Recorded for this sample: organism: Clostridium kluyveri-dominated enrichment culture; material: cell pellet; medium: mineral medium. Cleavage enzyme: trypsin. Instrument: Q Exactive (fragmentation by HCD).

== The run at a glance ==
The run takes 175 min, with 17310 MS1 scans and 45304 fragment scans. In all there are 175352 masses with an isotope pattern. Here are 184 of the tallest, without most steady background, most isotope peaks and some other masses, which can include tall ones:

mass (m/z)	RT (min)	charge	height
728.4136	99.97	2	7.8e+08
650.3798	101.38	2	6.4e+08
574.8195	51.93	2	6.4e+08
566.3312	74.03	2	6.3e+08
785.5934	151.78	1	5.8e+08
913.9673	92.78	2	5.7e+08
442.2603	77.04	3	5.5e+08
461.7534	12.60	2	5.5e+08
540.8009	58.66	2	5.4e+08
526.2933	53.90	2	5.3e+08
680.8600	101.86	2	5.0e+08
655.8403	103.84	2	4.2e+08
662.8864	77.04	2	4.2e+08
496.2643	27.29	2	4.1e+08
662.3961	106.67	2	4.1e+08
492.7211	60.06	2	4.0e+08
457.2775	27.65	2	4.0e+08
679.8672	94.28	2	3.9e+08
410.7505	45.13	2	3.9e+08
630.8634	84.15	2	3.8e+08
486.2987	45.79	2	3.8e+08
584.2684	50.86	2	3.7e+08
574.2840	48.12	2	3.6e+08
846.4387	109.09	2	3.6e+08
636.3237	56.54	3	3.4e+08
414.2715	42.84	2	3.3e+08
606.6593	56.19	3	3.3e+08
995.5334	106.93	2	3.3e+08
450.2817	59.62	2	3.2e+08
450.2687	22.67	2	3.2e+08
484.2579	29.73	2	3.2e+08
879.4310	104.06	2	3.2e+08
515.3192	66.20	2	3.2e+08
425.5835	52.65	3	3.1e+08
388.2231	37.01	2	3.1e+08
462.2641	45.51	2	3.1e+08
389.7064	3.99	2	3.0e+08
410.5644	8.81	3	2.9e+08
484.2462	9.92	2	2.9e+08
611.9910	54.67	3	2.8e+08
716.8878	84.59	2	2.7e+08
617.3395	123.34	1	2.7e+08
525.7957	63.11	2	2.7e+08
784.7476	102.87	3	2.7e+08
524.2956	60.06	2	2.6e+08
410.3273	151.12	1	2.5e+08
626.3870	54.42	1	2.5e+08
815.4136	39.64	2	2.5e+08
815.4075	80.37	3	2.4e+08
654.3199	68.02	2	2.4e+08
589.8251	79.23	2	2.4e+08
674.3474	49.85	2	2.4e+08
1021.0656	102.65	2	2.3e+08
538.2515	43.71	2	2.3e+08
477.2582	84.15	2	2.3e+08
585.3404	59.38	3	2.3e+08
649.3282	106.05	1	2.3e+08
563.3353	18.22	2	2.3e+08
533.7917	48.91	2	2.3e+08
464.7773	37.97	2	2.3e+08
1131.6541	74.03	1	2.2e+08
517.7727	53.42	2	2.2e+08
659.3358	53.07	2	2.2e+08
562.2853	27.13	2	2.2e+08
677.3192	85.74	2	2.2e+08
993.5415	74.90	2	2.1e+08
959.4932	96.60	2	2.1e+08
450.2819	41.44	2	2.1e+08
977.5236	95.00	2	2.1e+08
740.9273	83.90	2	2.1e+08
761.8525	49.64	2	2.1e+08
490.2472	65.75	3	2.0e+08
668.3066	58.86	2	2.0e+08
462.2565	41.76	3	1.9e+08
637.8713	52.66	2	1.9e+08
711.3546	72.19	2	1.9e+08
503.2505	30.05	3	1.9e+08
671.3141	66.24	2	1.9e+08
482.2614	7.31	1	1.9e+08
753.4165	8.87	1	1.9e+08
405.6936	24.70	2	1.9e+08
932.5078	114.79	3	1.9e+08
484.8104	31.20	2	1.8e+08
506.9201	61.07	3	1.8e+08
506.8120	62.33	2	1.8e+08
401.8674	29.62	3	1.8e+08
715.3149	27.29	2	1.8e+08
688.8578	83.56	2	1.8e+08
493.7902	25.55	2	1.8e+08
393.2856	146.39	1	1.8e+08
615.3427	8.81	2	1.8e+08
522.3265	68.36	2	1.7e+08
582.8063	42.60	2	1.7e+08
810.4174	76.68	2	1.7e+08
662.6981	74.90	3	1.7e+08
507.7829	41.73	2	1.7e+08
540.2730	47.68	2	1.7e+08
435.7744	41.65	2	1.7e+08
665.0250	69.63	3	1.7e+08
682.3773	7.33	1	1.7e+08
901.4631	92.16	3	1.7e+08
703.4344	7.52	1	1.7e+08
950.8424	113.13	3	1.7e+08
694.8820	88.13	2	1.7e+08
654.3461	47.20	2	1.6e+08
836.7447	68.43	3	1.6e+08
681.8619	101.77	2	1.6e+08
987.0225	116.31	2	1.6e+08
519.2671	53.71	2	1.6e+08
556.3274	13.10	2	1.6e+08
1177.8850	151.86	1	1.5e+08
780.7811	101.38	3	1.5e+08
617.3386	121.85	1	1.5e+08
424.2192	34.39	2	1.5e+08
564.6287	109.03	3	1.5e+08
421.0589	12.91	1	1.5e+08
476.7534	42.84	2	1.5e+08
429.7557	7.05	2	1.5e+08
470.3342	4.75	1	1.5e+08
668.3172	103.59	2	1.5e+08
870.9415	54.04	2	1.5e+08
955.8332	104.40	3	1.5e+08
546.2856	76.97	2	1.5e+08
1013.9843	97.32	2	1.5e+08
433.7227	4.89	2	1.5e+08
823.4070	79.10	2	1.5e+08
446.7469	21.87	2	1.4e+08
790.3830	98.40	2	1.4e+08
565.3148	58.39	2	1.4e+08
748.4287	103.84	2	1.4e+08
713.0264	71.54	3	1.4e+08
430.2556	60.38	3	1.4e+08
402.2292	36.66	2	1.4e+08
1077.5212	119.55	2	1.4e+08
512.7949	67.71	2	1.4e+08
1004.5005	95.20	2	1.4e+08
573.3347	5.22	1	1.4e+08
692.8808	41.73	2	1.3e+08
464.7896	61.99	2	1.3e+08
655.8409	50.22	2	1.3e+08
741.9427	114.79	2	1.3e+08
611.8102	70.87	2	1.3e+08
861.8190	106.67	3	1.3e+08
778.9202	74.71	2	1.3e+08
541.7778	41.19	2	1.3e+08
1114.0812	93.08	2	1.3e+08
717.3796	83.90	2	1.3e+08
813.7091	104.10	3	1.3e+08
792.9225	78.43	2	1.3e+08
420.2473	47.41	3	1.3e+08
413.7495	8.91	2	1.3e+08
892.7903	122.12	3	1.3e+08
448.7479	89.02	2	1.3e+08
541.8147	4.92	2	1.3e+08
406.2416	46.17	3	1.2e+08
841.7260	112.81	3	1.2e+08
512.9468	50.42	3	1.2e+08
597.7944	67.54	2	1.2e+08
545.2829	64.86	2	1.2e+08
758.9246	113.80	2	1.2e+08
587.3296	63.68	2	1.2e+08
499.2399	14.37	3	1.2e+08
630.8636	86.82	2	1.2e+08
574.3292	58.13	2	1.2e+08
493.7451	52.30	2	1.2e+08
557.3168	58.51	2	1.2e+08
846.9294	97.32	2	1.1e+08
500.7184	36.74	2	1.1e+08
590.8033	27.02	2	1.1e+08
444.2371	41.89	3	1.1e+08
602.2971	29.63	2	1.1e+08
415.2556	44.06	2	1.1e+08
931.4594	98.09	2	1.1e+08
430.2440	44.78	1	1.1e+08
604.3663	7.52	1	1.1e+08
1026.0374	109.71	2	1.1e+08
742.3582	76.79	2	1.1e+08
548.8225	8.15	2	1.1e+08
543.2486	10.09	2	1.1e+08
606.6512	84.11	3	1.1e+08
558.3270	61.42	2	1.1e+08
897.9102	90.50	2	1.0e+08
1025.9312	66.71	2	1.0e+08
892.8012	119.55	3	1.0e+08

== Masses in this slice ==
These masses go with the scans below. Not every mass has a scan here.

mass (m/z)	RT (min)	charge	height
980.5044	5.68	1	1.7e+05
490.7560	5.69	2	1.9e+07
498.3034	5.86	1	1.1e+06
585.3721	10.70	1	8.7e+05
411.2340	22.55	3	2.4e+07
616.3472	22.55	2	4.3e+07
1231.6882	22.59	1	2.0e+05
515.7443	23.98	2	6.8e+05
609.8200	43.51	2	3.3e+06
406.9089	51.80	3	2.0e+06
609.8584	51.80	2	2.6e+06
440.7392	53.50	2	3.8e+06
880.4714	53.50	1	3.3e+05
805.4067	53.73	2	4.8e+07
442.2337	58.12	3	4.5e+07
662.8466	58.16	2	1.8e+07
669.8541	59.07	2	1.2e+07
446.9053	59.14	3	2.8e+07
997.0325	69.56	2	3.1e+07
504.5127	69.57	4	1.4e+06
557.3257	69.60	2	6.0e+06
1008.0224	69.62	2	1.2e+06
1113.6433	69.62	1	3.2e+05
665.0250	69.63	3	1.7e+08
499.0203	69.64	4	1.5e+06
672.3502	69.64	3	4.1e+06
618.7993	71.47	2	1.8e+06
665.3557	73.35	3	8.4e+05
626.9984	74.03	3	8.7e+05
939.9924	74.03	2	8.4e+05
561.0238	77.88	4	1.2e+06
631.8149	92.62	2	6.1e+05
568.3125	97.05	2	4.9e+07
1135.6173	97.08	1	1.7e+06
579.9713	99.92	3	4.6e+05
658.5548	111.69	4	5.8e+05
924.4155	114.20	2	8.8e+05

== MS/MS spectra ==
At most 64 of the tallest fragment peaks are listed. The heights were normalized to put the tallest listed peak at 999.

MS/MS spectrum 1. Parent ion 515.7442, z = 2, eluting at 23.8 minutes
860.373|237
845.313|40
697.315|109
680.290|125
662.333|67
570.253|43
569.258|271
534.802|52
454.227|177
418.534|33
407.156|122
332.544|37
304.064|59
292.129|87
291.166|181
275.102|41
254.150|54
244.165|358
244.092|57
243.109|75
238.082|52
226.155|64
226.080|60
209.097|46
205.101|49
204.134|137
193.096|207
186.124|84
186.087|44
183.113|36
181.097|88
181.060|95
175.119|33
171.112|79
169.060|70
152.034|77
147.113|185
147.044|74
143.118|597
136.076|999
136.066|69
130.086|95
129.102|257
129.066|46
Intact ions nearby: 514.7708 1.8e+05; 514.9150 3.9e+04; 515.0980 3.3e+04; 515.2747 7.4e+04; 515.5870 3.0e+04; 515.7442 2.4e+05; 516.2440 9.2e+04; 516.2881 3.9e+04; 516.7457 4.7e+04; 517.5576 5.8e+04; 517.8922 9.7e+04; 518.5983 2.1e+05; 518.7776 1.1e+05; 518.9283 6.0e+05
Peaks accounted for: 147.113 -> y1, 204.134 -> y2, 291.166 -> y3, 454.227 -> y4, 569.258 -> y5, 697.315 -> y6, 860.373 -> y7, 171.112 -> b2, 129.102 -> y1-H2O, 130.086 -> y1-NH3, 186.124 -> y2-H2O, 680.290 -> y6-NH3, 143.118 -> a2, 244.092 -> int(QD), 292.129 -> int(YQ), 407.156 -> int(YQD), 136.076 -> immonium Y
Top hit: AVYQDYSGK
How sure: confident

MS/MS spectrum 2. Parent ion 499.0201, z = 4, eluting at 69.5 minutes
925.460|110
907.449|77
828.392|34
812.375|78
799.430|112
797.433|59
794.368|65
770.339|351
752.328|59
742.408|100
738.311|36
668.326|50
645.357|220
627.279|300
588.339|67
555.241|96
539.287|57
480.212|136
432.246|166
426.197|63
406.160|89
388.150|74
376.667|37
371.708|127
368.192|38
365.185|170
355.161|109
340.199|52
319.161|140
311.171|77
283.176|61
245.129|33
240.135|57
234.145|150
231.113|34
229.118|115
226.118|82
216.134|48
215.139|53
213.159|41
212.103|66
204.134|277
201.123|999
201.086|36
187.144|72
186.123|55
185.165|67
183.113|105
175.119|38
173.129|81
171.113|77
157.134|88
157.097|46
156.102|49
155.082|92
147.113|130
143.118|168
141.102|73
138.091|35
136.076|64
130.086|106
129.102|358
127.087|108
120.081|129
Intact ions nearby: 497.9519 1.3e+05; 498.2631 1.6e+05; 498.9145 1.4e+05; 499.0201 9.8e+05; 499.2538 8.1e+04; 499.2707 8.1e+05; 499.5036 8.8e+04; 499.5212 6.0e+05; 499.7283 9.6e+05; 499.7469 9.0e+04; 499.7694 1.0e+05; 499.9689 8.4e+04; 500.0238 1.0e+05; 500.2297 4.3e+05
Peaks accounted for: 147.113 -> y1, 204.134 -> y2, 319.161 -> y3, 432.246 -> y4, 588.339 -> y6, 645.357 -> y7, 742.408 -> y8, 371.708 -> y8++, 799.430 -> y9, 812.375 -> b7, 925.460 -> b8, 129.102 -> y1-H2O, 130.086 -> y1-NH3, 186.123 -> y2-H2O, 240.135 -> b2-H2O, 794.368 -> b7-H2O, 907.449 -> b8-H2O, 539.287 -> b10-H2O++, 212.103 -> int(GPG), 311.171 -> int(VGPG), 355.161 -> int(PQE), 426.197 -> int(PQEA), 555.241 -> int(PQEAE), 668.326 -> int(PQEAEI)
Top hit: EKPQEAEIVAVGPGGVIDGK
How sure: confident

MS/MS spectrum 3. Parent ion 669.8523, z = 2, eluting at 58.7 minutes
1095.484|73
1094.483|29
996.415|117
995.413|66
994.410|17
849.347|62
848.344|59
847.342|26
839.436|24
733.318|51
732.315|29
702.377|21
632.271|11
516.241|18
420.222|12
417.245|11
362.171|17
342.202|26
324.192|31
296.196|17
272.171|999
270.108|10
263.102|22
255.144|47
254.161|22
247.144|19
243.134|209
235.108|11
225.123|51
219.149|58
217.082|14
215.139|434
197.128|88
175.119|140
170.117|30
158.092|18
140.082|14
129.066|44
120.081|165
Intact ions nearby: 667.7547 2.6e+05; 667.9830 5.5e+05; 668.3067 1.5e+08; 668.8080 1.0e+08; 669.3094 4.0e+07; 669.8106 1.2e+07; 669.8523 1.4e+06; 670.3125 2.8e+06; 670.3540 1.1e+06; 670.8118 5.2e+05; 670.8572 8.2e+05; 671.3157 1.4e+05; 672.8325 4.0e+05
Peaks accounted for: no assignments
Top hit: none found

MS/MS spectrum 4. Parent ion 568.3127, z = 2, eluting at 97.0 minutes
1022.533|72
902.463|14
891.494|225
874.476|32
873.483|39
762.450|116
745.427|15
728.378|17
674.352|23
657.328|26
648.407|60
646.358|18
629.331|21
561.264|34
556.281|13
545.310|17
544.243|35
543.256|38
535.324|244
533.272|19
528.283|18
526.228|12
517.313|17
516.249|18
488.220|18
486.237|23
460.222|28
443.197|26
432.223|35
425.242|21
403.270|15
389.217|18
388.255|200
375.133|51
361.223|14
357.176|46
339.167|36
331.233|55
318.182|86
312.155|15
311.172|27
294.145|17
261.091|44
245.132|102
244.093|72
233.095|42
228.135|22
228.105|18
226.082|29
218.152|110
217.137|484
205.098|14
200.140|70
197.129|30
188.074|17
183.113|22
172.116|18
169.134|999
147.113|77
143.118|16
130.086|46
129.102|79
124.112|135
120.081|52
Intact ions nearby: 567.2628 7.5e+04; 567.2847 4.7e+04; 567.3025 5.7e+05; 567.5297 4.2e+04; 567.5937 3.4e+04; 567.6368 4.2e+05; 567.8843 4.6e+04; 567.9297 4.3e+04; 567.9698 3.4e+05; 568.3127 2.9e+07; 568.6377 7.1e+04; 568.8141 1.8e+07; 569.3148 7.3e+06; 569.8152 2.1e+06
Peaks accounted for: 147.113 -> y1, 218.152 -> y2, 331.233 -> y3, 388.255 -> y4, 535.324 -> y5, 648.407 -> y6, 762.450 -> y7, 891.494 -> y8, 1022.533 -> y9, 245.132 -> b2, 488.220 -> b4, 129.102 -> y1-H2O, 130.086 -> y1-NH3, 200.140 -> y2-H2O, 745.427 -> y7-NH3, 873.483 -> y8-H2O, 217.137 -> a2, 460.222 -> a4, 205.098 -> int(FG), 226.082 -> int(EN-H2O), 228.135 -> int(NI), 233.095 -> int(ME-CO), 244.093 -> int(EN), 261.091 -> int(ME), 318.182 -> int(IFG), 339.167 -> int(ENI-H2O), 357.176 -> int(ENI), 375.133 -> int(MEN), 389.217 -> int(FGLA), 432.223 -> int(NIFG), 120.081 -> immonium F
Top hit: LMENIFGLAK
How sure: confident

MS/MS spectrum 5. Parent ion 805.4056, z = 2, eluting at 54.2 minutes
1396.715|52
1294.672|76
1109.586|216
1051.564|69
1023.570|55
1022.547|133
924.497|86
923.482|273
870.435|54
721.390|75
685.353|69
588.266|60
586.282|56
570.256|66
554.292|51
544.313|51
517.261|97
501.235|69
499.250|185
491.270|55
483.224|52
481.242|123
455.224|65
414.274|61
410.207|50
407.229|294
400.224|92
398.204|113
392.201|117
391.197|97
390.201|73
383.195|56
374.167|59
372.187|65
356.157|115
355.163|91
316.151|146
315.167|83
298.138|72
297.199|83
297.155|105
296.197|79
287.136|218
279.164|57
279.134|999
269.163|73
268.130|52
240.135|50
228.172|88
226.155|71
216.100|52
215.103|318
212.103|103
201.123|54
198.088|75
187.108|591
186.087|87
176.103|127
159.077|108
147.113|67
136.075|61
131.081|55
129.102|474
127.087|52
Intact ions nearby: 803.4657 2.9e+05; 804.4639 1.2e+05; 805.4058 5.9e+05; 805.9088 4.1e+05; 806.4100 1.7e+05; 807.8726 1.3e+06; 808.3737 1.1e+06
Peaks accounted for: 279.134 -> y2, 407.229 -> y3, 721.390 -> y7, 923.482 -> y9, 1022.547 -> y10, 1109.586 -> y11, 1294.672 -> y13, 215.103 -> b2, 316.151 -> b3, 501.235 -> b5, 588.266 -> b6, 390.201 -> y3-NH3, 298.138 -> b3-H2O, 355.163 -> b4-H2O, 483.224 -> b5-H2O, 570.256 -> b6-H2O, 187.108 -> a2, 131.081 -> int(TG-CO), 159.077 -> int(TG), 186.087 -> int(GQ), 198.088 -> int(QS-H2O), 201.123 -> int(VT), 216.100 -> int(QS), 226.155 -> int(KP), 228.172 -> int(VK), 287.136 -> int(TGQ), 297.155 -> int(QSV-H2O), 315.167 -> int(QSV), 372.187 -> int(GQSV), 374.167 -> int(TGQS), 136.075 -> immonium Y
Top hit: DVTGQSVTTGGTVKPY
How sure: confident

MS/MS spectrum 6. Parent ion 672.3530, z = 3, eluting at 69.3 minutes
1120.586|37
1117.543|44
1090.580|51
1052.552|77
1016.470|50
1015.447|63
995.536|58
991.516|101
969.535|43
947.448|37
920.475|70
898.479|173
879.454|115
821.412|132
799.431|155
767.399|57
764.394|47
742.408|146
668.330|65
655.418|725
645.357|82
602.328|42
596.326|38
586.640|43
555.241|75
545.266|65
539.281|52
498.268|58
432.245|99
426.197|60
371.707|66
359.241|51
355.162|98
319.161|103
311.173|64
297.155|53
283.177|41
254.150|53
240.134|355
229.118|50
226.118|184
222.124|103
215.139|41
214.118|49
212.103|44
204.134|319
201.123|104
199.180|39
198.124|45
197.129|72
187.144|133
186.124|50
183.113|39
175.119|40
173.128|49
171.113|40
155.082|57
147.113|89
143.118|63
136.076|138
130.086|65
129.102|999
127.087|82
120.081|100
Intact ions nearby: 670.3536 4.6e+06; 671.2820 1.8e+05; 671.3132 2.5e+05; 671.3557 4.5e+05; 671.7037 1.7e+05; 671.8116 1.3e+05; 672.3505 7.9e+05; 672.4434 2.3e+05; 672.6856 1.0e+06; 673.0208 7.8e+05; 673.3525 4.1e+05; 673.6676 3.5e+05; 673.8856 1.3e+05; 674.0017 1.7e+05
Against scan 2, this peptide measures about 21.99 Da heavier. Recurring here: scan 2's y1, y2, y3, y4, y7, y8, y8++ and y9. Moved by the same mass: that scan's b8 to 947.448.
Peaks accounted for: 147.113 -> y1, 204.134 -> y2, 319.161 -> y3, 432.245 -> y4, 645.357 -> y7, 742.408 -> y8, 371.707 -> y8++, 799.431 -> y9, 969.535 -> y11, 879.454 -> y18++, 586.640 -> y18+++, 947.448 -> b8, 1117.543 -> b10, 129.102 -> y1-H2O, 130.086 -> y1-NH3, 186.124 -> y2-H2O, 240.134 -> b2-H2O, 212.103 -> int(GPG), 214.118 -> int(GGV), 254.150 -> int(VGP), 311.173 -> int(VGPG), 539.281 -> int(PGGVID)
Top hit: EKPQEAEIVAVGPGGVIDGK + a sodium ion in place of a proton (+21.982 Da) (site open)
How sure: fairly confident

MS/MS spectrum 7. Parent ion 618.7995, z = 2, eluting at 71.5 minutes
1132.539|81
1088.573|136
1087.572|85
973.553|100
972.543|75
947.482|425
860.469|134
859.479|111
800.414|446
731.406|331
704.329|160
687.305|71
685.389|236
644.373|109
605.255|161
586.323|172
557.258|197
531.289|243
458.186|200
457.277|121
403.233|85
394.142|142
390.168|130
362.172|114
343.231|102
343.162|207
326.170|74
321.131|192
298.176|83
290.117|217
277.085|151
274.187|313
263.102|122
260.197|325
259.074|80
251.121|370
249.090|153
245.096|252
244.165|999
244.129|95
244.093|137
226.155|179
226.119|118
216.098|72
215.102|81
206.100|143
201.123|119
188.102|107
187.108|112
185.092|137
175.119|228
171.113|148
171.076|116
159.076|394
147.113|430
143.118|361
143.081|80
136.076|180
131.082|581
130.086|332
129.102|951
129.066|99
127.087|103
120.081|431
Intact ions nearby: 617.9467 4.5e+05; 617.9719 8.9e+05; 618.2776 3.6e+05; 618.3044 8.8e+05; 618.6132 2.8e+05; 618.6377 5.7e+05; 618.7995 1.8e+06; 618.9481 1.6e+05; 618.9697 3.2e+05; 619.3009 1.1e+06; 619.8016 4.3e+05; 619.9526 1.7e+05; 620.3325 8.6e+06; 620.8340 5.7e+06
Peaks accounted for: 147.113 -> y1, 244.165 -> y2, 343.231 -> y3, 457.277 -> y4, 586.323 -> y5, 685.389 -> y6, 800.414 -> y7, 947.482 -> y8, 159.076 -> b2, 290.117 -> b3, 129.102 -> y1-H2O, 130.086 -> y1-NH3, 226.155 -> y2-H2O, 1132.539 -> y10-NH3, 131.082 -> a2, 343.162 -> int(VEN), 362.172 -> int(FDV), 394.142 -> int(MFD), 458.186 -> int(DVEN), 120.081 -> immonium F
Top hit: SAMFDVENVPK
How sure: confident
Apparently also in the isolation window: MEIM[Oxidation]DKDLQSIQEVR [z=3] - 175.119 -> y1, 274.187 -> y2, 403.233 -> y3, 531.289 -> y4, 644.373 -> y5, 731.406 -> y6, 972.543 -> y8, 1087.572 -> y9

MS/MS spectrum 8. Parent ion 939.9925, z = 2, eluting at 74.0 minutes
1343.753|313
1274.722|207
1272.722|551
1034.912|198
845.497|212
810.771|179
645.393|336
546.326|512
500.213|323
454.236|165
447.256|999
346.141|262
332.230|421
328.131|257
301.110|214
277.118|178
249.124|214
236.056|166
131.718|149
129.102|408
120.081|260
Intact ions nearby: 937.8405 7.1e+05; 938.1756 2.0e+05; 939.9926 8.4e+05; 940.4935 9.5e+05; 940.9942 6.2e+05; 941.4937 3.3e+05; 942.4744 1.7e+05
Peaks accounted for: 332.230 -> y3, 447.256 -> y4, 546.326 -> y5, 645.393 -> y6, 1272.722 -> y13, 1343.753 -> y14, 277.118 -> b2, 129.102 -> y1-H2O, 346.141 -> b3-H2O, 249.124 -> a2, 120.081 -> immonium F
Top hit: EFSATAGGEAITVVVN[Deamidated]GKK
How sure: fairly confident

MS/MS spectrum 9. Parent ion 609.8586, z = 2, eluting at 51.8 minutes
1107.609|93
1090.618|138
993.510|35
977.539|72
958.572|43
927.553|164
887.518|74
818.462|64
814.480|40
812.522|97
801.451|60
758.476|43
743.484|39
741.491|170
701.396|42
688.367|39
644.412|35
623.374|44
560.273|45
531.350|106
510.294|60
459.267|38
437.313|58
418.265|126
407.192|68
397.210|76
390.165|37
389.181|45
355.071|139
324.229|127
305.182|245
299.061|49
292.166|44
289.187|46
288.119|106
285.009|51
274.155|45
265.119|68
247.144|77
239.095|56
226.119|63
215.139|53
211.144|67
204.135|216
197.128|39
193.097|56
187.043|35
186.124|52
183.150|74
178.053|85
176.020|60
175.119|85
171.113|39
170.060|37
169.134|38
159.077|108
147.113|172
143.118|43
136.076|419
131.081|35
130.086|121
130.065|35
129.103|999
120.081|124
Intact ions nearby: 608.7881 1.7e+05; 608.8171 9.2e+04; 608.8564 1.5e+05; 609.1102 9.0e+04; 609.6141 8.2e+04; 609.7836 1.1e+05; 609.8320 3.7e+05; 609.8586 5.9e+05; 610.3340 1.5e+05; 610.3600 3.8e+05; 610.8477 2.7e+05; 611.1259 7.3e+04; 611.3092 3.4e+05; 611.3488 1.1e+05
Peaks accounted for: 147.113 -> y1, 204.135 -> y2, 305.182 -> y3, 418.265 -> y4, 531.350 -> y5, 741.491 -> y7, 812.522 -> y8, 927.553 -> y9, 1090.618 -> y10, 292.166 -> b2, 407.192 -> b3, 688.367 -> b6, 801.451 -> b7, 129.103 -> y1-H2O, 130.086 -> y1-NH3, 186.124 -> y2-H2O, 274.155 -> b2-H2O, 389.181 -> b3-H2O, 390.165 -> b3-NH3, 324.229 -> int(PIL), 397.210 -> int(N[Deamidated]API), 437.313 -> int(PILL), 136.076 -> immonium Y
Top hit: KYN[Deamidated]APILLTGK
How sure: confident

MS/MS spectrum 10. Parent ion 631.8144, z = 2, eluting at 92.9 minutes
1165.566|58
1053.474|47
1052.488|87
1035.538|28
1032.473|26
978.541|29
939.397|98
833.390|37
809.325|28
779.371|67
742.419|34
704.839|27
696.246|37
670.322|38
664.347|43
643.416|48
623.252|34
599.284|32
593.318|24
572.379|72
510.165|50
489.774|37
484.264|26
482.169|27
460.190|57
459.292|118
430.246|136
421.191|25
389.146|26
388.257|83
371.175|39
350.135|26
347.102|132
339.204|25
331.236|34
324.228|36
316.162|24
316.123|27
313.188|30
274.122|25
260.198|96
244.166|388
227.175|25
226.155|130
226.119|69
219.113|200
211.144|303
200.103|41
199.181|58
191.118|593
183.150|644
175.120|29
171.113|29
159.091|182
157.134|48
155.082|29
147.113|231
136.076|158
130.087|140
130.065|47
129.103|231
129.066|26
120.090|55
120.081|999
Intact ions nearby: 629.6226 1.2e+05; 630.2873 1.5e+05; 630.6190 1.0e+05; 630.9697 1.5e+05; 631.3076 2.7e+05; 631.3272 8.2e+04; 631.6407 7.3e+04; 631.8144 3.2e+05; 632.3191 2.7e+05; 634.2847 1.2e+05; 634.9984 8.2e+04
Peaks accounted for: 147.113 -> y1, 244.166 -> y2, 430.246 -> y3, 593.318 -> y4, 664.347 -> y5, 779.371 -> y6, 939.397 -> y7, 1052.488 -> y8, 1165.566 -> y9, 211.144 -> b2, 324.228 -> b3, 484.264 -> b4, 599.284 -> b5, 670.322 -> b6, 833.390 -> b7, 129.103 -> y1-H2O, 130.087 -> y1-NH3, 226.155 -> y2-H2O, 183.150 -> a2, 199.181 -> int(LL-CO), 227.175 -> int(LL), 274.122 -> int(LC[Carbamidomethyl]), 347.102 -> int(C[Carbamidomethyl]DA), 350.135 -> int(DAY), 421.191 -> int(AYW), 460.190 -> int(LC[Carbamidomethyl]DA), 510.165 -> int(C[Carbamidomethyl]DAY), 136.076 -> immonium Y, 159.091 -> immonium W
Top hit: PLLC[Carbamidomethyl]DAYWPK
How sure: confident

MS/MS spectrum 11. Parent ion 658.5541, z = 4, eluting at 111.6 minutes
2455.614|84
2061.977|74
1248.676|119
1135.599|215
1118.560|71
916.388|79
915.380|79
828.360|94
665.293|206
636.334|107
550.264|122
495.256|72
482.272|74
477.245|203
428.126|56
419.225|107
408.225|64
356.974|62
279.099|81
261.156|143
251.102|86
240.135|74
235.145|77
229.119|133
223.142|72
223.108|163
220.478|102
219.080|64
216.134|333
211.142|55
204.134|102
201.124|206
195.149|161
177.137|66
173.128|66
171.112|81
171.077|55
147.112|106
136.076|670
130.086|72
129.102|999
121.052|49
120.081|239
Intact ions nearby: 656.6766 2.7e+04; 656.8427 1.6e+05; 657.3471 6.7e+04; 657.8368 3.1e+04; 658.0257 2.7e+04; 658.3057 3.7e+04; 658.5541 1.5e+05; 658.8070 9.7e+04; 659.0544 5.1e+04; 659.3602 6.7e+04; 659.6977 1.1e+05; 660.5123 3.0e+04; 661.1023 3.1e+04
Peaks accounted for: 147.112 -> y1, 204.134 -> y2, 419.225 -> y4, 550.264 -> y5, 665.293 -> y6, 828.360 -> y7, 915.380 -> y8, 129.102 -> y1-H2O, 130.086 -> y1-NH3, 240.135 -> b2-H2O, 120.081 -> immonium F, 136.076 -> immonium Y, 916.388 -> y8 isotope
Top hit: EKDVEKFEDYVYGLSYDMSQGK isolated at M+1
How sure: fairly confident

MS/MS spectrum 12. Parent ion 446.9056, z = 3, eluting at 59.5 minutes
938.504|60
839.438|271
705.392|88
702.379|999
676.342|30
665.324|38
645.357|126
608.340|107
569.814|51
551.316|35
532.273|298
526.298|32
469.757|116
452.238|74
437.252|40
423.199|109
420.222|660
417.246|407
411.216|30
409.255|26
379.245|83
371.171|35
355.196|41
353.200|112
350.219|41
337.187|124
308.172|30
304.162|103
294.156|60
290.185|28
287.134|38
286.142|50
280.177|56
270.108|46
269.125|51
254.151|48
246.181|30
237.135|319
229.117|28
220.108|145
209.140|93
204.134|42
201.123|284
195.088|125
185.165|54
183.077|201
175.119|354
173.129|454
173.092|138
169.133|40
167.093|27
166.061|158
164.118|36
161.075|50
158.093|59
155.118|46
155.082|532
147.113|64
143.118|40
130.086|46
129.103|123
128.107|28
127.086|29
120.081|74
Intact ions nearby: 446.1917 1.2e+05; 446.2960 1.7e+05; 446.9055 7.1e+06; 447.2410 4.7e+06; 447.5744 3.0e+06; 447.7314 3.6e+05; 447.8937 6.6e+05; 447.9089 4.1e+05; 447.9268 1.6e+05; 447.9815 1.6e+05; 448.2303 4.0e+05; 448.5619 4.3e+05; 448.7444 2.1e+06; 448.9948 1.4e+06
Peaks accounted for: no assignments
Top hit: none found

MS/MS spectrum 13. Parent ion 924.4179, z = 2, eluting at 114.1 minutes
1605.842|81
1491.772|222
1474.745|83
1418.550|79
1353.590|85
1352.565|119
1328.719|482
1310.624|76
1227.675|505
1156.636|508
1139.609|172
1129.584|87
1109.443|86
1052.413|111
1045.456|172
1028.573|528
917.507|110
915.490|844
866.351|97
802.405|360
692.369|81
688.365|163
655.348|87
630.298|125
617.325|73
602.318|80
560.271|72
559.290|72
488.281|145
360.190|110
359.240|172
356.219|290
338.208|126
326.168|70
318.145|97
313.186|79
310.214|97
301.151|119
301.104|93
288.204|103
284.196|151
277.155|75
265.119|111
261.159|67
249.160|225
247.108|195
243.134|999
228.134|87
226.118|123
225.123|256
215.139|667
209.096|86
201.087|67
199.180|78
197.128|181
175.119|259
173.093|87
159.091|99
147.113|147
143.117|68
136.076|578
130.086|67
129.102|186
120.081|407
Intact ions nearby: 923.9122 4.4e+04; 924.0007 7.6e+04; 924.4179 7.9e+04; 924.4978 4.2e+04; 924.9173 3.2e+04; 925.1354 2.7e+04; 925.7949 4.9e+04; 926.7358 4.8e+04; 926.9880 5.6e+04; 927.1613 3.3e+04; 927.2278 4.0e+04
Peaks accounted for: 175.119 -> y1, 866.351 -> y7, 1052.413 -> y8, 1109.443 -> y9, 284.196 -> b3, 488.281 -> b5, 630.298 -> y5-CH4SO, 1352.565 -> y12-CH4SO, 143.117 -> a2, 120.081 -> immonium F, 136.076 -> immonium Y, 159.091 -> immonium W
Top hit: LGLFGSYGWGDGEWM[Oxidation]R isolated at M+1
How sure: tentative

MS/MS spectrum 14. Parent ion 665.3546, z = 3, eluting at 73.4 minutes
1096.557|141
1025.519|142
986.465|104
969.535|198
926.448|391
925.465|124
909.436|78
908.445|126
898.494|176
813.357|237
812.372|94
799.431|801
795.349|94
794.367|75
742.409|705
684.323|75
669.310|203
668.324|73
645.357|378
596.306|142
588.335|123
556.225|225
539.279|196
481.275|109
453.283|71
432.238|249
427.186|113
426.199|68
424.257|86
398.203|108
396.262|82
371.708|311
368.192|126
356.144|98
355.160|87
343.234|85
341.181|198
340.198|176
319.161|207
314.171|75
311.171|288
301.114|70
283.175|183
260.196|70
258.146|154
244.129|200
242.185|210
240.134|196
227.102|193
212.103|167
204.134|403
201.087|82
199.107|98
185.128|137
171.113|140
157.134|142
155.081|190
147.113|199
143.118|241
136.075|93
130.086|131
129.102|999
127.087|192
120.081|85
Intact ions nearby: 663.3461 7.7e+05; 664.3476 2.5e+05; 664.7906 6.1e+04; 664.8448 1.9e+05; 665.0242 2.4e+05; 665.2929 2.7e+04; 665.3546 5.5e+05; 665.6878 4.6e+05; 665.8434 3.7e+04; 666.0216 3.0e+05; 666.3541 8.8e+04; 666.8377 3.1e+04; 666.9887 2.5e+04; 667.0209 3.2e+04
Compared with scan 2, this peptide measures about 0.99 Da heavier. Recurring here: that scan's y1, y2, y3, y6, y7, y8, y8++ and y9. Shifted by that mass: that scan's b7 to 813.357, b8 to 926.448.
Peaks accounted for: 147.113 -> y1, 204.134 -> y2, 319.161 -> y3, 588.335 -> y6, 645.357 -> y7, 742.409 -> y8, 371.708 -> y8++, 799.431 -> y9, 898.494 -> y10, 969.535 -> y11, 258.146 -> b2, 684.323 -> b6, 813.357 -> b7, 926.448 -> b8, 1025.519 -> b9, 1096.557 -> b10, 129.102 -> y1-H2O, 130.086 -> y1-NH3, 240.134 -> b2-H2O, 795.349 -> b7-H2O, 908.445 -> b8-H2O, 127.087 -> int(GP-CO), 143.118 -> int(VA-CO), 155.081 -> int(GP), 171.113 -> int(VA), 199.107 -> int(PQ[Deamidated]-CO), 201.087 -> int(EA), 212.103 -> int(GPG), 227.102 -> int(PQ[Deamidated]), 311.171 -> int(VGPG), 314.171 -> int(AEI), 356.144 -> int(PQ[Deamidated]E), 424.257 -> int(PGGVI), 539.279 -> int(PGGVID), 556.225 -> int(PQ[Deamidated]EAE), 669.310 -> int(PQ[Deamidated]EAEI)
Top hit: EKPQ[Deamidated]EAEIVAVGPGGVIDGK
How sure: fairly confident

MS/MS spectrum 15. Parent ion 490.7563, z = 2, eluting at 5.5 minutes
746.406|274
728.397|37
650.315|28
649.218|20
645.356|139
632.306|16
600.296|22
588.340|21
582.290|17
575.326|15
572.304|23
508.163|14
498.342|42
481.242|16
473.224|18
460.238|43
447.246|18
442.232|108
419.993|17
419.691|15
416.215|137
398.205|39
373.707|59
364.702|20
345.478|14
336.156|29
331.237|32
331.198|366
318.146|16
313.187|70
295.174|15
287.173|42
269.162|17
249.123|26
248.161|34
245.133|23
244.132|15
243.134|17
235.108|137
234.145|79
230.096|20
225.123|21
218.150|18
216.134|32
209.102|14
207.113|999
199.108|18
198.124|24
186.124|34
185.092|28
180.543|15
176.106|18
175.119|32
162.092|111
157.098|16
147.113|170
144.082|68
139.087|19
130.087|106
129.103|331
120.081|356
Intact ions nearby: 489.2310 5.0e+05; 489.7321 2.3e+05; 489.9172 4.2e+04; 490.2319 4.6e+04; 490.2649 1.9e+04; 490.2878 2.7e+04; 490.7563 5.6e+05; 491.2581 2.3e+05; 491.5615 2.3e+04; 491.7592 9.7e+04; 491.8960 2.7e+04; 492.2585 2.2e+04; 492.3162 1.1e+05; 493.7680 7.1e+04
Peaks accounted for: 147.113 -> y1, 234.145 -> y2, 331.198 -> y3, 460.238 -> y4, 588.340 -> y5, 645.356 -> y6, 746.406 -> y7, 373.707 -> y7++, 235.108 -> b2, 336.156 -> b3, 650.315 -> b6, 129.103 -> y1-H2O, 130.087 -> y1-NH3, 216.134 -> y2-H2O, 313.187 -> y3-H2O, 442.232 -> y4-H2O, 728.397 -> y7-H2O, 364.702 -> y7-H2O++, 318.146 -> b3-H2O, 632.306 -> b6-H2O, 207.113 -> a2, 157.098 -> int(PS-CO), 185.092 -> int(PS), 186.124 -> int(GK), 249.123 -> int(FT), 269.162 -> int(TGK-H2O), 287.173 -> int(TGK), 416.215 -> int(TGKE), 120.081 -> immonium F
Top hit: SFTGKEPSK
How sure: confident

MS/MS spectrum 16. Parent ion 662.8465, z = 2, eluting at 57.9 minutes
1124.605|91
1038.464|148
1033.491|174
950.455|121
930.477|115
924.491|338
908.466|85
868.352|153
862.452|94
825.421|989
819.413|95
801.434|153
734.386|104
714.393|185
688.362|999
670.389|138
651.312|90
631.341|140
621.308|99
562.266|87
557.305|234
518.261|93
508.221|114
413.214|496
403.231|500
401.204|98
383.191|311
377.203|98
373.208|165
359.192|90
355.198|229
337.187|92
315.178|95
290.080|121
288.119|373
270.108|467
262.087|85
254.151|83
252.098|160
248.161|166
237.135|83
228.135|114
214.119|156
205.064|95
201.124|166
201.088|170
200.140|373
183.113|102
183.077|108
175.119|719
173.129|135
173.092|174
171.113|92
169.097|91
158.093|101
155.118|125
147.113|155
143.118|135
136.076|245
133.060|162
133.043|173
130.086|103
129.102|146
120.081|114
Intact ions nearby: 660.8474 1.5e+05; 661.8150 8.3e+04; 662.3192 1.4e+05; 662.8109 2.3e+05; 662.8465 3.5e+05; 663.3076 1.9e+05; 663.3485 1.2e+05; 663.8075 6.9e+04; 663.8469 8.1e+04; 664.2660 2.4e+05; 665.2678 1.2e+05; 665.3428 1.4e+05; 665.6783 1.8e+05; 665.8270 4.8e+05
Peaks accounted for: 175.119 -> y1, 403.231 -> y3, 518.261 -> y4, 631.341 -> y5, 688.362 -> y6, 825.421 -> y7, 413.214 -> y7++, 924.491 -> y8, 1124.605 -> y10, 201.088 -> b2, 288.119 -> b3, 401.204 -> b4, 158.093 -> y1-NH3, 183.077 -> b2-H2O, 270.108 -> b3-H2O, 383.191 -> b4-H2O, 173.092 -> a2, 373.208 -> a4, 143.118 -> int(GI-CO), 171.113 -> int(GI), 173.129 -> int(SL-CO), 183.113 -> int(SL-H2O), 201.124 -> int(SL), 237.135 -> int(VH)
Top hit: EASLVHGIDLDR
How sure: confident

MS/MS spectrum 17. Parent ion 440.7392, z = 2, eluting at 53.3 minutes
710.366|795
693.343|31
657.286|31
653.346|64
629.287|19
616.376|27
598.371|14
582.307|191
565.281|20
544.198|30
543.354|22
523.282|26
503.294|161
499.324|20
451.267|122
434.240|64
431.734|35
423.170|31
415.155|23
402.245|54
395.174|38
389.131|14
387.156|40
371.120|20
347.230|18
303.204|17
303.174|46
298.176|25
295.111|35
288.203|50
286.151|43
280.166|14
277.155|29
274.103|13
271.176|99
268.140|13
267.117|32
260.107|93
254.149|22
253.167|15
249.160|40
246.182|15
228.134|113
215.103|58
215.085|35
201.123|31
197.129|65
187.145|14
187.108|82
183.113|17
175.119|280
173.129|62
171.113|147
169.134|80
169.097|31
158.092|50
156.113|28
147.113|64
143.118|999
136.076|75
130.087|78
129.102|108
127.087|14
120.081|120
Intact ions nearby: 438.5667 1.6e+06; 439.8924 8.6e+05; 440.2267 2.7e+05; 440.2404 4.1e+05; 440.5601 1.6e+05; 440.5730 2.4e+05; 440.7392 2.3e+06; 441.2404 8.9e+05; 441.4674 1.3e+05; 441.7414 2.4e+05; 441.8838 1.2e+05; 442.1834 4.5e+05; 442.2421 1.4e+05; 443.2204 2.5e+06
Peaks accounted for: 175.119 -> y1, 288.203 -> y2, 451.267 -> y3, 582.307 -> y4, 653.346 -> y5, 710.366 -> y6, 171.113 -> b2, 228.134 -> b3, 158.092 -> y1-NH3, 271.176 -> y2-NH3, 434.240 -> y3-NH3, 565.281 -> y4-NH3, 693.343 -> y6-NH3, 143.118 -> a2, 431.734 -> precursor-H2O++, 249.160 -> int(YL-CO), 260.107 -> int(GAM), 267.117 -> int(MY-CO), 277.155 -> int(YL), 295.111 -> int(MY), 423.170 -> int(GAMY), 136.076 -> immonium Y
Top hit: GIGAMYLR
How sure: confident

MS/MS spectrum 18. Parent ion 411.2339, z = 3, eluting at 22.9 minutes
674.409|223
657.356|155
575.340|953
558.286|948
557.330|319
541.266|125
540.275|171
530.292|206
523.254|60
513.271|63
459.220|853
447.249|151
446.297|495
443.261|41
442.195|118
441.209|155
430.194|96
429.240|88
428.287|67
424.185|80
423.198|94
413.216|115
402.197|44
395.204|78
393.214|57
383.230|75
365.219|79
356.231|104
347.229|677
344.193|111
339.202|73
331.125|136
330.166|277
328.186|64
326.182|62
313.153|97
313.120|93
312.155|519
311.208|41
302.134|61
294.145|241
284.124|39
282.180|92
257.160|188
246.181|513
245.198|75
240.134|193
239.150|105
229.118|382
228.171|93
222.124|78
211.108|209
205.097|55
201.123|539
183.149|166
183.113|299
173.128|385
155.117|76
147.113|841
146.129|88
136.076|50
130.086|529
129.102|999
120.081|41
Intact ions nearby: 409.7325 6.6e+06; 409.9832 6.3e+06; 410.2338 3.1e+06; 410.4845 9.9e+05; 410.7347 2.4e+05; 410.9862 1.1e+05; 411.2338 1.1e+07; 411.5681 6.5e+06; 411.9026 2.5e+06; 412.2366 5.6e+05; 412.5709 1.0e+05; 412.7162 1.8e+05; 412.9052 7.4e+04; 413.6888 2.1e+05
Peaks accounted for: 147.113 -> y1, 246.181 -> y2, 347.229 -> y3, 446.297 -> y4, 575.340 -> y5, 674.409 -> y6, 257.160 -> b2, 344.193 -> b3, 459.220 -> b4, 558.286 -> b5, 657.356 -> b6, 129.102 -> y1-H2O, 130.086 -> y1-NH3, 228.171 -> y2-H2O, 428.287 -> y4-H2O, 557.330 -> y5-H2O, 239.150 -> b2-H2O, 240.134 -> b2-NH3, 120.081 -> b2-H2O++, 326.182 -> b3-H2O, 441.209 -> b4-H2O, 442.195 -> b4-NH3, 540.275 -> b5-H2O, 541.266 -> b5-NH3, 530.292 -> a5, 173.128 -> int(VT-CO), 183.113 -> int(VT-H2O), 201.123 -> int(VT), 211.108 -> int(VE-H2O), 229.118 -> int(VE), 284.124 -> int(SDV-H2O), 302.134 -> int(SDV), 312.155 -> int(EVT-H2O), 328.186 -> int(VVE), 330.166 -> int(EVT), 331.125 -> int(QSD), 430.194 -> int(QSDV)
Top hit: KQSDVVEVTVK
How sure: confident

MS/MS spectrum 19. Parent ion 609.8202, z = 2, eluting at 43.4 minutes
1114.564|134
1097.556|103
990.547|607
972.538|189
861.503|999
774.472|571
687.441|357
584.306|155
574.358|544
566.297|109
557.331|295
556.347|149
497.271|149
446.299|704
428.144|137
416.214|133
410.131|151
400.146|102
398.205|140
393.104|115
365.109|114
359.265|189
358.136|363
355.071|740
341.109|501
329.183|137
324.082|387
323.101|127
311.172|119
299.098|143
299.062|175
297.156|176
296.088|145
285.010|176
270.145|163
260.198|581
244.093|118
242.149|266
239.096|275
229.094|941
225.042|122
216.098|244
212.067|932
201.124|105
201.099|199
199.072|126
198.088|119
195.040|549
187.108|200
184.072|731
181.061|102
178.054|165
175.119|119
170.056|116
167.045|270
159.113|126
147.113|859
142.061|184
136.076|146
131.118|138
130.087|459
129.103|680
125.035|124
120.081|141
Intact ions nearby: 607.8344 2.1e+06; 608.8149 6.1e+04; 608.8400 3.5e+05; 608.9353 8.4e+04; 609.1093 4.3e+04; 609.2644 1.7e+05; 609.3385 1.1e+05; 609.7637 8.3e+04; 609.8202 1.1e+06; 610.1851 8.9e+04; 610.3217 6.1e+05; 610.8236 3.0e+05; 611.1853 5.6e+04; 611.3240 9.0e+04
Peaks accounted for: 147.113 -> y1, 260.198 -> y2, 359.265 -> y3, 446.299 -> y4, 574.358 -> y5, 687.441 -> y6, 774.472 -> y7, 861.503 -> y8, 990.547 -> y9, 229.094 -> b2, 358.136 -> b3, 129.103 -> y1-H2O, 130.087 -> y1-NH3, 556.347 -> y5-H2O, 557.331 -> y5-NH3, 972.538 -> y9-H2O, 212.067 -> b2-NH3, 341.109 -> b3-NH3, 428.144 -> b4-NH3, 201.099 -> a2, 159.113 -> int(SV-CO), 187.108 -> int(SV), 198.088 -> int(QS-H2O), 201.124 -> int(SI), 216.098 -> int(QS), 242.149 -> int(IQ), 244.093 -> int(NE), 311.172 -> int(SIQ-H2O), 329.183 -> int(SIQ), 416.214 -> int(SSIQ)
Top hit: NNESSIQSVIK
How sure: confident

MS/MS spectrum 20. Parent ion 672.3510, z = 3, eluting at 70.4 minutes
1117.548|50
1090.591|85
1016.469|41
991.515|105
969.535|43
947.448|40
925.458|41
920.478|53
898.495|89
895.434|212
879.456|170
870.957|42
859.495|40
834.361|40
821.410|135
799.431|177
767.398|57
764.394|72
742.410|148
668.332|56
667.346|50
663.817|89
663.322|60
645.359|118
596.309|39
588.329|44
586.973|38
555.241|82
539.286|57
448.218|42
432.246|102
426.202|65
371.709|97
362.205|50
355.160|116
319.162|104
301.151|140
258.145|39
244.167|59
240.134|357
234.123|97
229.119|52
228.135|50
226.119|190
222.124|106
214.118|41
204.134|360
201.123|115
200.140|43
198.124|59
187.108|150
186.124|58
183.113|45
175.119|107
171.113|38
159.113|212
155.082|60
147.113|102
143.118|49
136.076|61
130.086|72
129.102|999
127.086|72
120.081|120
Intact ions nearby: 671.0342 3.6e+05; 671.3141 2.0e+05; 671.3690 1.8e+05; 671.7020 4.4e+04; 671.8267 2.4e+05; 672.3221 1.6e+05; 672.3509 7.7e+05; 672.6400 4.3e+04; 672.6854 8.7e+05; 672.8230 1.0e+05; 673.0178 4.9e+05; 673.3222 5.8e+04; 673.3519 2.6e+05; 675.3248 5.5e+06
The same precursor as scan 6. A modification may sit on another residue here, which would move the fragments between the two sites. Recurring here: scan 6's y3, y4, y7, y8, y8++, y9, y11 and y18++.
Peaks accounted for: 147.113 -> y1, 204.134 -> y2, 319.162 -> y3, 432.246 -> y4, 588.329 -> y6, 645.359 -> y7, 742.410 -> y8, 371.709 -> y8++, 799.431 -> y9, 898.495 -> y10, 969.535 -> y11, 879.456 -> y18++, 258.145 -> b2, 834.361 -> b7, 947.448 -> b8, 1117.548 -> b10, 129.102 -> y1-H2O, 130.086 -> y1-NH3, 186.124 -> y2-H2O, 187.108 -> y2-NH3, 301.151 -> y3-H2O, 240.134 -> b2-H2O, 214.118 -> int(GGV), 228.135 -> int(AVG), 355.160 -> int(PQE), 426.202 -> int(PQEA), 539.286 -> int(PGGVID)
Top hit: EKPQEAEIVAVGPGGVIDGK and a sodium ion in place of a proton (+21.982 Da), position not fixed by the fragments
How sure: fairly confident

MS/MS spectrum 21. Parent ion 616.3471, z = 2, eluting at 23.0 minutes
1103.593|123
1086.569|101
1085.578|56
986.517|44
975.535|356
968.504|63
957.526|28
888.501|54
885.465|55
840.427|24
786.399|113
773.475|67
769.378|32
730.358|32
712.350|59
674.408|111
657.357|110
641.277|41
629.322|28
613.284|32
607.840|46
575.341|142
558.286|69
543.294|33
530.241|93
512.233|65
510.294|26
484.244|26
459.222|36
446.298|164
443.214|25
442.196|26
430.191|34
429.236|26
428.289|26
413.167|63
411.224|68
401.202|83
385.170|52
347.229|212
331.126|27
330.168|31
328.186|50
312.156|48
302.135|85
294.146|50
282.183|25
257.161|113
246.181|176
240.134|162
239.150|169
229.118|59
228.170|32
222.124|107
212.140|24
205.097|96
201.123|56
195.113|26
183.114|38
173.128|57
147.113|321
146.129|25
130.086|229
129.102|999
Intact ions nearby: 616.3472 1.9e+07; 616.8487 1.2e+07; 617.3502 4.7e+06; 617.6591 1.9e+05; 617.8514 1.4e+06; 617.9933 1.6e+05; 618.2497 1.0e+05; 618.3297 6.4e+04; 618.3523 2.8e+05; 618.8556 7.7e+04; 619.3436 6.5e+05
Same neutral mass as scan 18, at another charge and at about the same time. Shared peaks include scan 18's b5, b6, y1, y2, y3, y4, y5 and y6.
Peaks accounted for: 147.113 -> y1, 246.181 -> y2, 347.229 -> y3, 446.298 -> y4, 575.341 -> y5, 674.408 -> y6, 773.475 -> y7, 888.501 -> y8, 975.535 -> y9, 1103.593 -> y10, 257.161 -> b2, 459.222 -> b4, 558.286 -> b5, 657.357 -> b6, 786.399 -> b7, 885.465 -> b8, 986.517 -> b9, 1085.578 -> b10, 543.294 -> b10++, 129.102 -> y1-H2O, 130.086 -> y1-NH3, 228.170 -> y2-H2O, 428.289 -> y4-H2O, 957.526 -> y9-H2O, 1086.569 -> y10-NH3, 239.150 -> b2-H2O, 240.134 -> b2-NH3, 442.196 -> b4-NH3, 769.378 -> b7-NH3, 968.504 -> b9-H2O, 607.840 -> precursor-NH3++, 173.128 -> int(VT-CO), 183.114 -> int(VT-H2O), 201.123 -> int(VT), 229.118 -> int(VE), 302.135 -> int(SDV), 312.156 -> int(EVT-H2O), 328.186 -> int(VVE), 330.168 -> int(EVT), 331.126 -> int(QSD), 401.202 -> int(SDVV), 429.236 -> int(VEVT), 430.191 -> int(QSDV), 443.214 -> int(DVVE)
Top hit: KQSDVVEVTVK
How sure: confident

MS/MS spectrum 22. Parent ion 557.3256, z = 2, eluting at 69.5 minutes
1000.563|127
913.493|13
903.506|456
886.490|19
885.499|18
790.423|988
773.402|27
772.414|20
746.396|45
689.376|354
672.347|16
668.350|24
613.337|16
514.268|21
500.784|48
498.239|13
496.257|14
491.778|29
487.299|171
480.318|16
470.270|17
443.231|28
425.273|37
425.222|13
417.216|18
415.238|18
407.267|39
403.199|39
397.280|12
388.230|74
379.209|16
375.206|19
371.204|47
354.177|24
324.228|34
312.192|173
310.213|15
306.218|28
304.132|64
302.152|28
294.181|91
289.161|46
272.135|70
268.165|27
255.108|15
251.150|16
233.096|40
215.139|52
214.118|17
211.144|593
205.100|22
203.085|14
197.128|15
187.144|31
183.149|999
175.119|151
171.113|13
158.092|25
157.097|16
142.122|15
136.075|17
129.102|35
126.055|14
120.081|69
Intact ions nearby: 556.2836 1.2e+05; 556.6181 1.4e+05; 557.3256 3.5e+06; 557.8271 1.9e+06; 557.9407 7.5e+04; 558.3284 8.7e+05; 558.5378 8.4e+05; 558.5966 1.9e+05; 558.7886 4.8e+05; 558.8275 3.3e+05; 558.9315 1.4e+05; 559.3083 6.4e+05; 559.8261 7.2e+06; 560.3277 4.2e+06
Peaks accounted for: 175.119 -> y1, 289.161 -> y2, 388.230 -> y3, 487.299 -> y4, 689.376 -> y6, 790.423 -> y7, 903.506 -> y8, 1000.563 -> y9, 500.784 -> y9++, 211.144 -> b2, 324.228 -> b3, 425.273 -> b4, 158.092 -> y1-NH3, 272.135 -> y2-NH3, 371.204 -> y3-NH3, 470.270 -> y4-NH3, 672.347 -> y6-NH3, 772.414 -> y7-H2O, 773.402 -> y7-NH3, 885.499 -> y8-H2O, 491.778 -> y9-H2O++, 306.218 -> b3-H2O, 407.267 -> b4-H2O, 183.149 -> a2, 397.280 -> a4, 171.113 -> int(AV), 187.144 -> int(IT-CO), 197.128 -> int(IT-H2O), 203.085 -> int(MA), 205.100 -> int(TM-CO), 214.118 -> int(VN), 215.139 -> int(IT), 233.096 -> int(TM), 294.181 -> int(PIT-H2O), 302.152 -> int(MAV), 304.132 -> int(TMA), 312.192 -> int(PIT), 403.199 -> int(TMAV), 417.216 -> int(ITMA), 443.231 -> int(PITM), 514.268 -> int(PITMA), 613.337 -> int(PITMAV)
Top hit: LPITMAVVNR
How sure: confident

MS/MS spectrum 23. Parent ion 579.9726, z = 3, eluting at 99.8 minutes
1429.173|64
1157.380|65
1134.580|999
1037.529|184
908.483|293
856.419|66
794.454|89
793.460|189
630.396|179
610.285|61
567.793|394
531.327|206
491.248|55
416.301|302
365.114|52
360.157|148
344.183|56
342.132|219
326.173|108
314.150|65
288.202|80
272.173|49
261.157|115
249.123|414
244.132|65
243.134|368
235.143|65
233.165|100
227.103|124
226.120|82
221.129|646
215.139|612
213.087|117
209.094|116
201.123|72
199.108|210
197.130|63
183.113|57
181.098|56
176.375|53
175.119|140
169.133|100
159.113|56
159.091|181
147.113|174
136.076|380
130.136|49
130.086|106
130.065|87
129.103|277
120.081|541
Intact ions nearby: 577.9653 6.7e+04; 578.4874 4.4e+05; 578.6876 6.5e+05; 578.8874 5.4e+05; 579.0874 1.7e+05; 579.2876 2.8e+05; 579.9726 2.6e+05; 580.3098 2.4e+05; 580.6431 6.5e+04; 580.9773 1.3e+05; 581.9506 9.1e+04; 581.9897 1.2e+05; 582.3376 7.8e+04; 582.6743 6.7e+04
Peaks accounted for: 175.119 -> y1, 288.202 -> y2, 416.301 -> y3, 531.327 -> y4, 630.396 -> y5, 793.460 -> y6, 908.483 -> y7, 1037.529 -> y8, 1134.580 -> y9, 567.793 -> y9++, 243.134 -> b2, 344.183 -> b3, 491.248 -> b4, 326.173 -> b3-H2O, 215.139 -> a2, 199.108 -> int(PE-CO), 209.094 -> int(PE-H2O), 221.129 -> int(TF-CO), 227.103 -> int(PE), 244.132 -> int(DK), 249.123 -> int(TF), 342.132 -> int(PED), 120.081 -> immonium F, 136.076 -> immonium Y
Top hit: IETFIPEDYVDKLR
How sure: confident

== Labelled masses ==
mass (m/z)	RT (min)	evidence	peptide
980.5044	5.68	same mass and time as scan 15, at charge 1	SFTGKEPSK
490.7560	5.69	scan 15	SFTGKEPSK
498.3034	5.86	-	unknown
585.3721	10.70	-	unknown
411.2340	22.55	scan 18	KQSDVVEVTVK
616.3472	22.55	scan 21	KQSDVVEVTVK
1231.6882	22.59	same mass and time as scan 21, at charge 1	KQSDVVEVTVK
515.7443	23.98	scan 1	AVYQDYSGK
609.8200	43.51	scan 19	NNESSIQSVIK
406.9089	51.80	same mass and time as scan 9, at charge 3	KYN[Deamidated]APILLTGK
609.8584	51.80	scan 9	KYN[Deamidated]APILLTGK
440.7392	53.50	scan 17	GIGAMYLR
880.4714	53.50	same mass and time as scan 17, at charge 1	GIGAMYLR
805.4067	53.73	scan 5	DVTGQSVTTGGTVKPY
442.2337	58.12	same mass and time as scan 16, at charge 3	EASLVHGIDLDR
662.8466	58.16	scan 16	EASLVHGIDLDR
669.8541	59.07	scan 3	unknown
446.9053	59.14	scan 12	unknown
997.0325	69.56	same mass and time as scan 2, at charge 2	EKPQEAEIVAVGPGGVIDGK
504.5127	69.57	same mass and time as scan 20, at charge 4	EKPQEAEIVAVGPGGVIDGK + a sodium ion in place of a proton (+21.982 Da) (site open)
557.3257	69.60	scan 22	LPITMAVVNR
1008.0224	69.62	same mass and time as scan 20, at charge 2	EKPQEAEIVAVGPGGVIDGK with a sodium ion in place of a proton (+21.982 Da); the site is not settled
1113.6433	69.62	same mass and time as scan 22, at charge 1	LPITMAVVNR
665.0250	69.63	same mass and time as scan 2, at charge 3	EKPQEAEIVAVGPGGVIDGK
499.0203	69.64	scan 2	EKPQEAEIVAVGPGGVIDGK
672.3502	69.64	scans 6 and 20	EKPQEAEIVAVGPGGVIDGK with a sodium ion in place of a proton (+21.982 Da); the site is not settled
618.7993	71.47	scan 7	SAMFDVENVPK
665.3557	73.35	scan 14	EKPQ[Deamidated]EAEIVAVGPGGVIDGK
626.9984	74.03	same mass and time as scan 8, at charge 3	EFSATAGGEAITVVVN[Deamidated]GKK
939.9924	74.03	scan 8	EFSATAGGEAITVVVN[Deamidated]GKK
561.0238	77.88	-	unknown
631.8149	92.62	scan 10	PLLC[Carbamidomethyl]DAYWPK
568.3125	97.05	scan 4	LMENIFGLAK
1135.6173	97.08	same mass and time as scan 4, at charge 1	LMENIFGLAK
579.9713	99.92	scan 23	IETFIPEDYVDKLR
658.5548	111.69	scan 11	EKDVEKFEDYVYGLSYDMSQGK isolated at M+1
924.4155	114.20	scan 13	LGLFGSYGWGDGEWM[Oxidation]R isolated at M+1 (uncertain)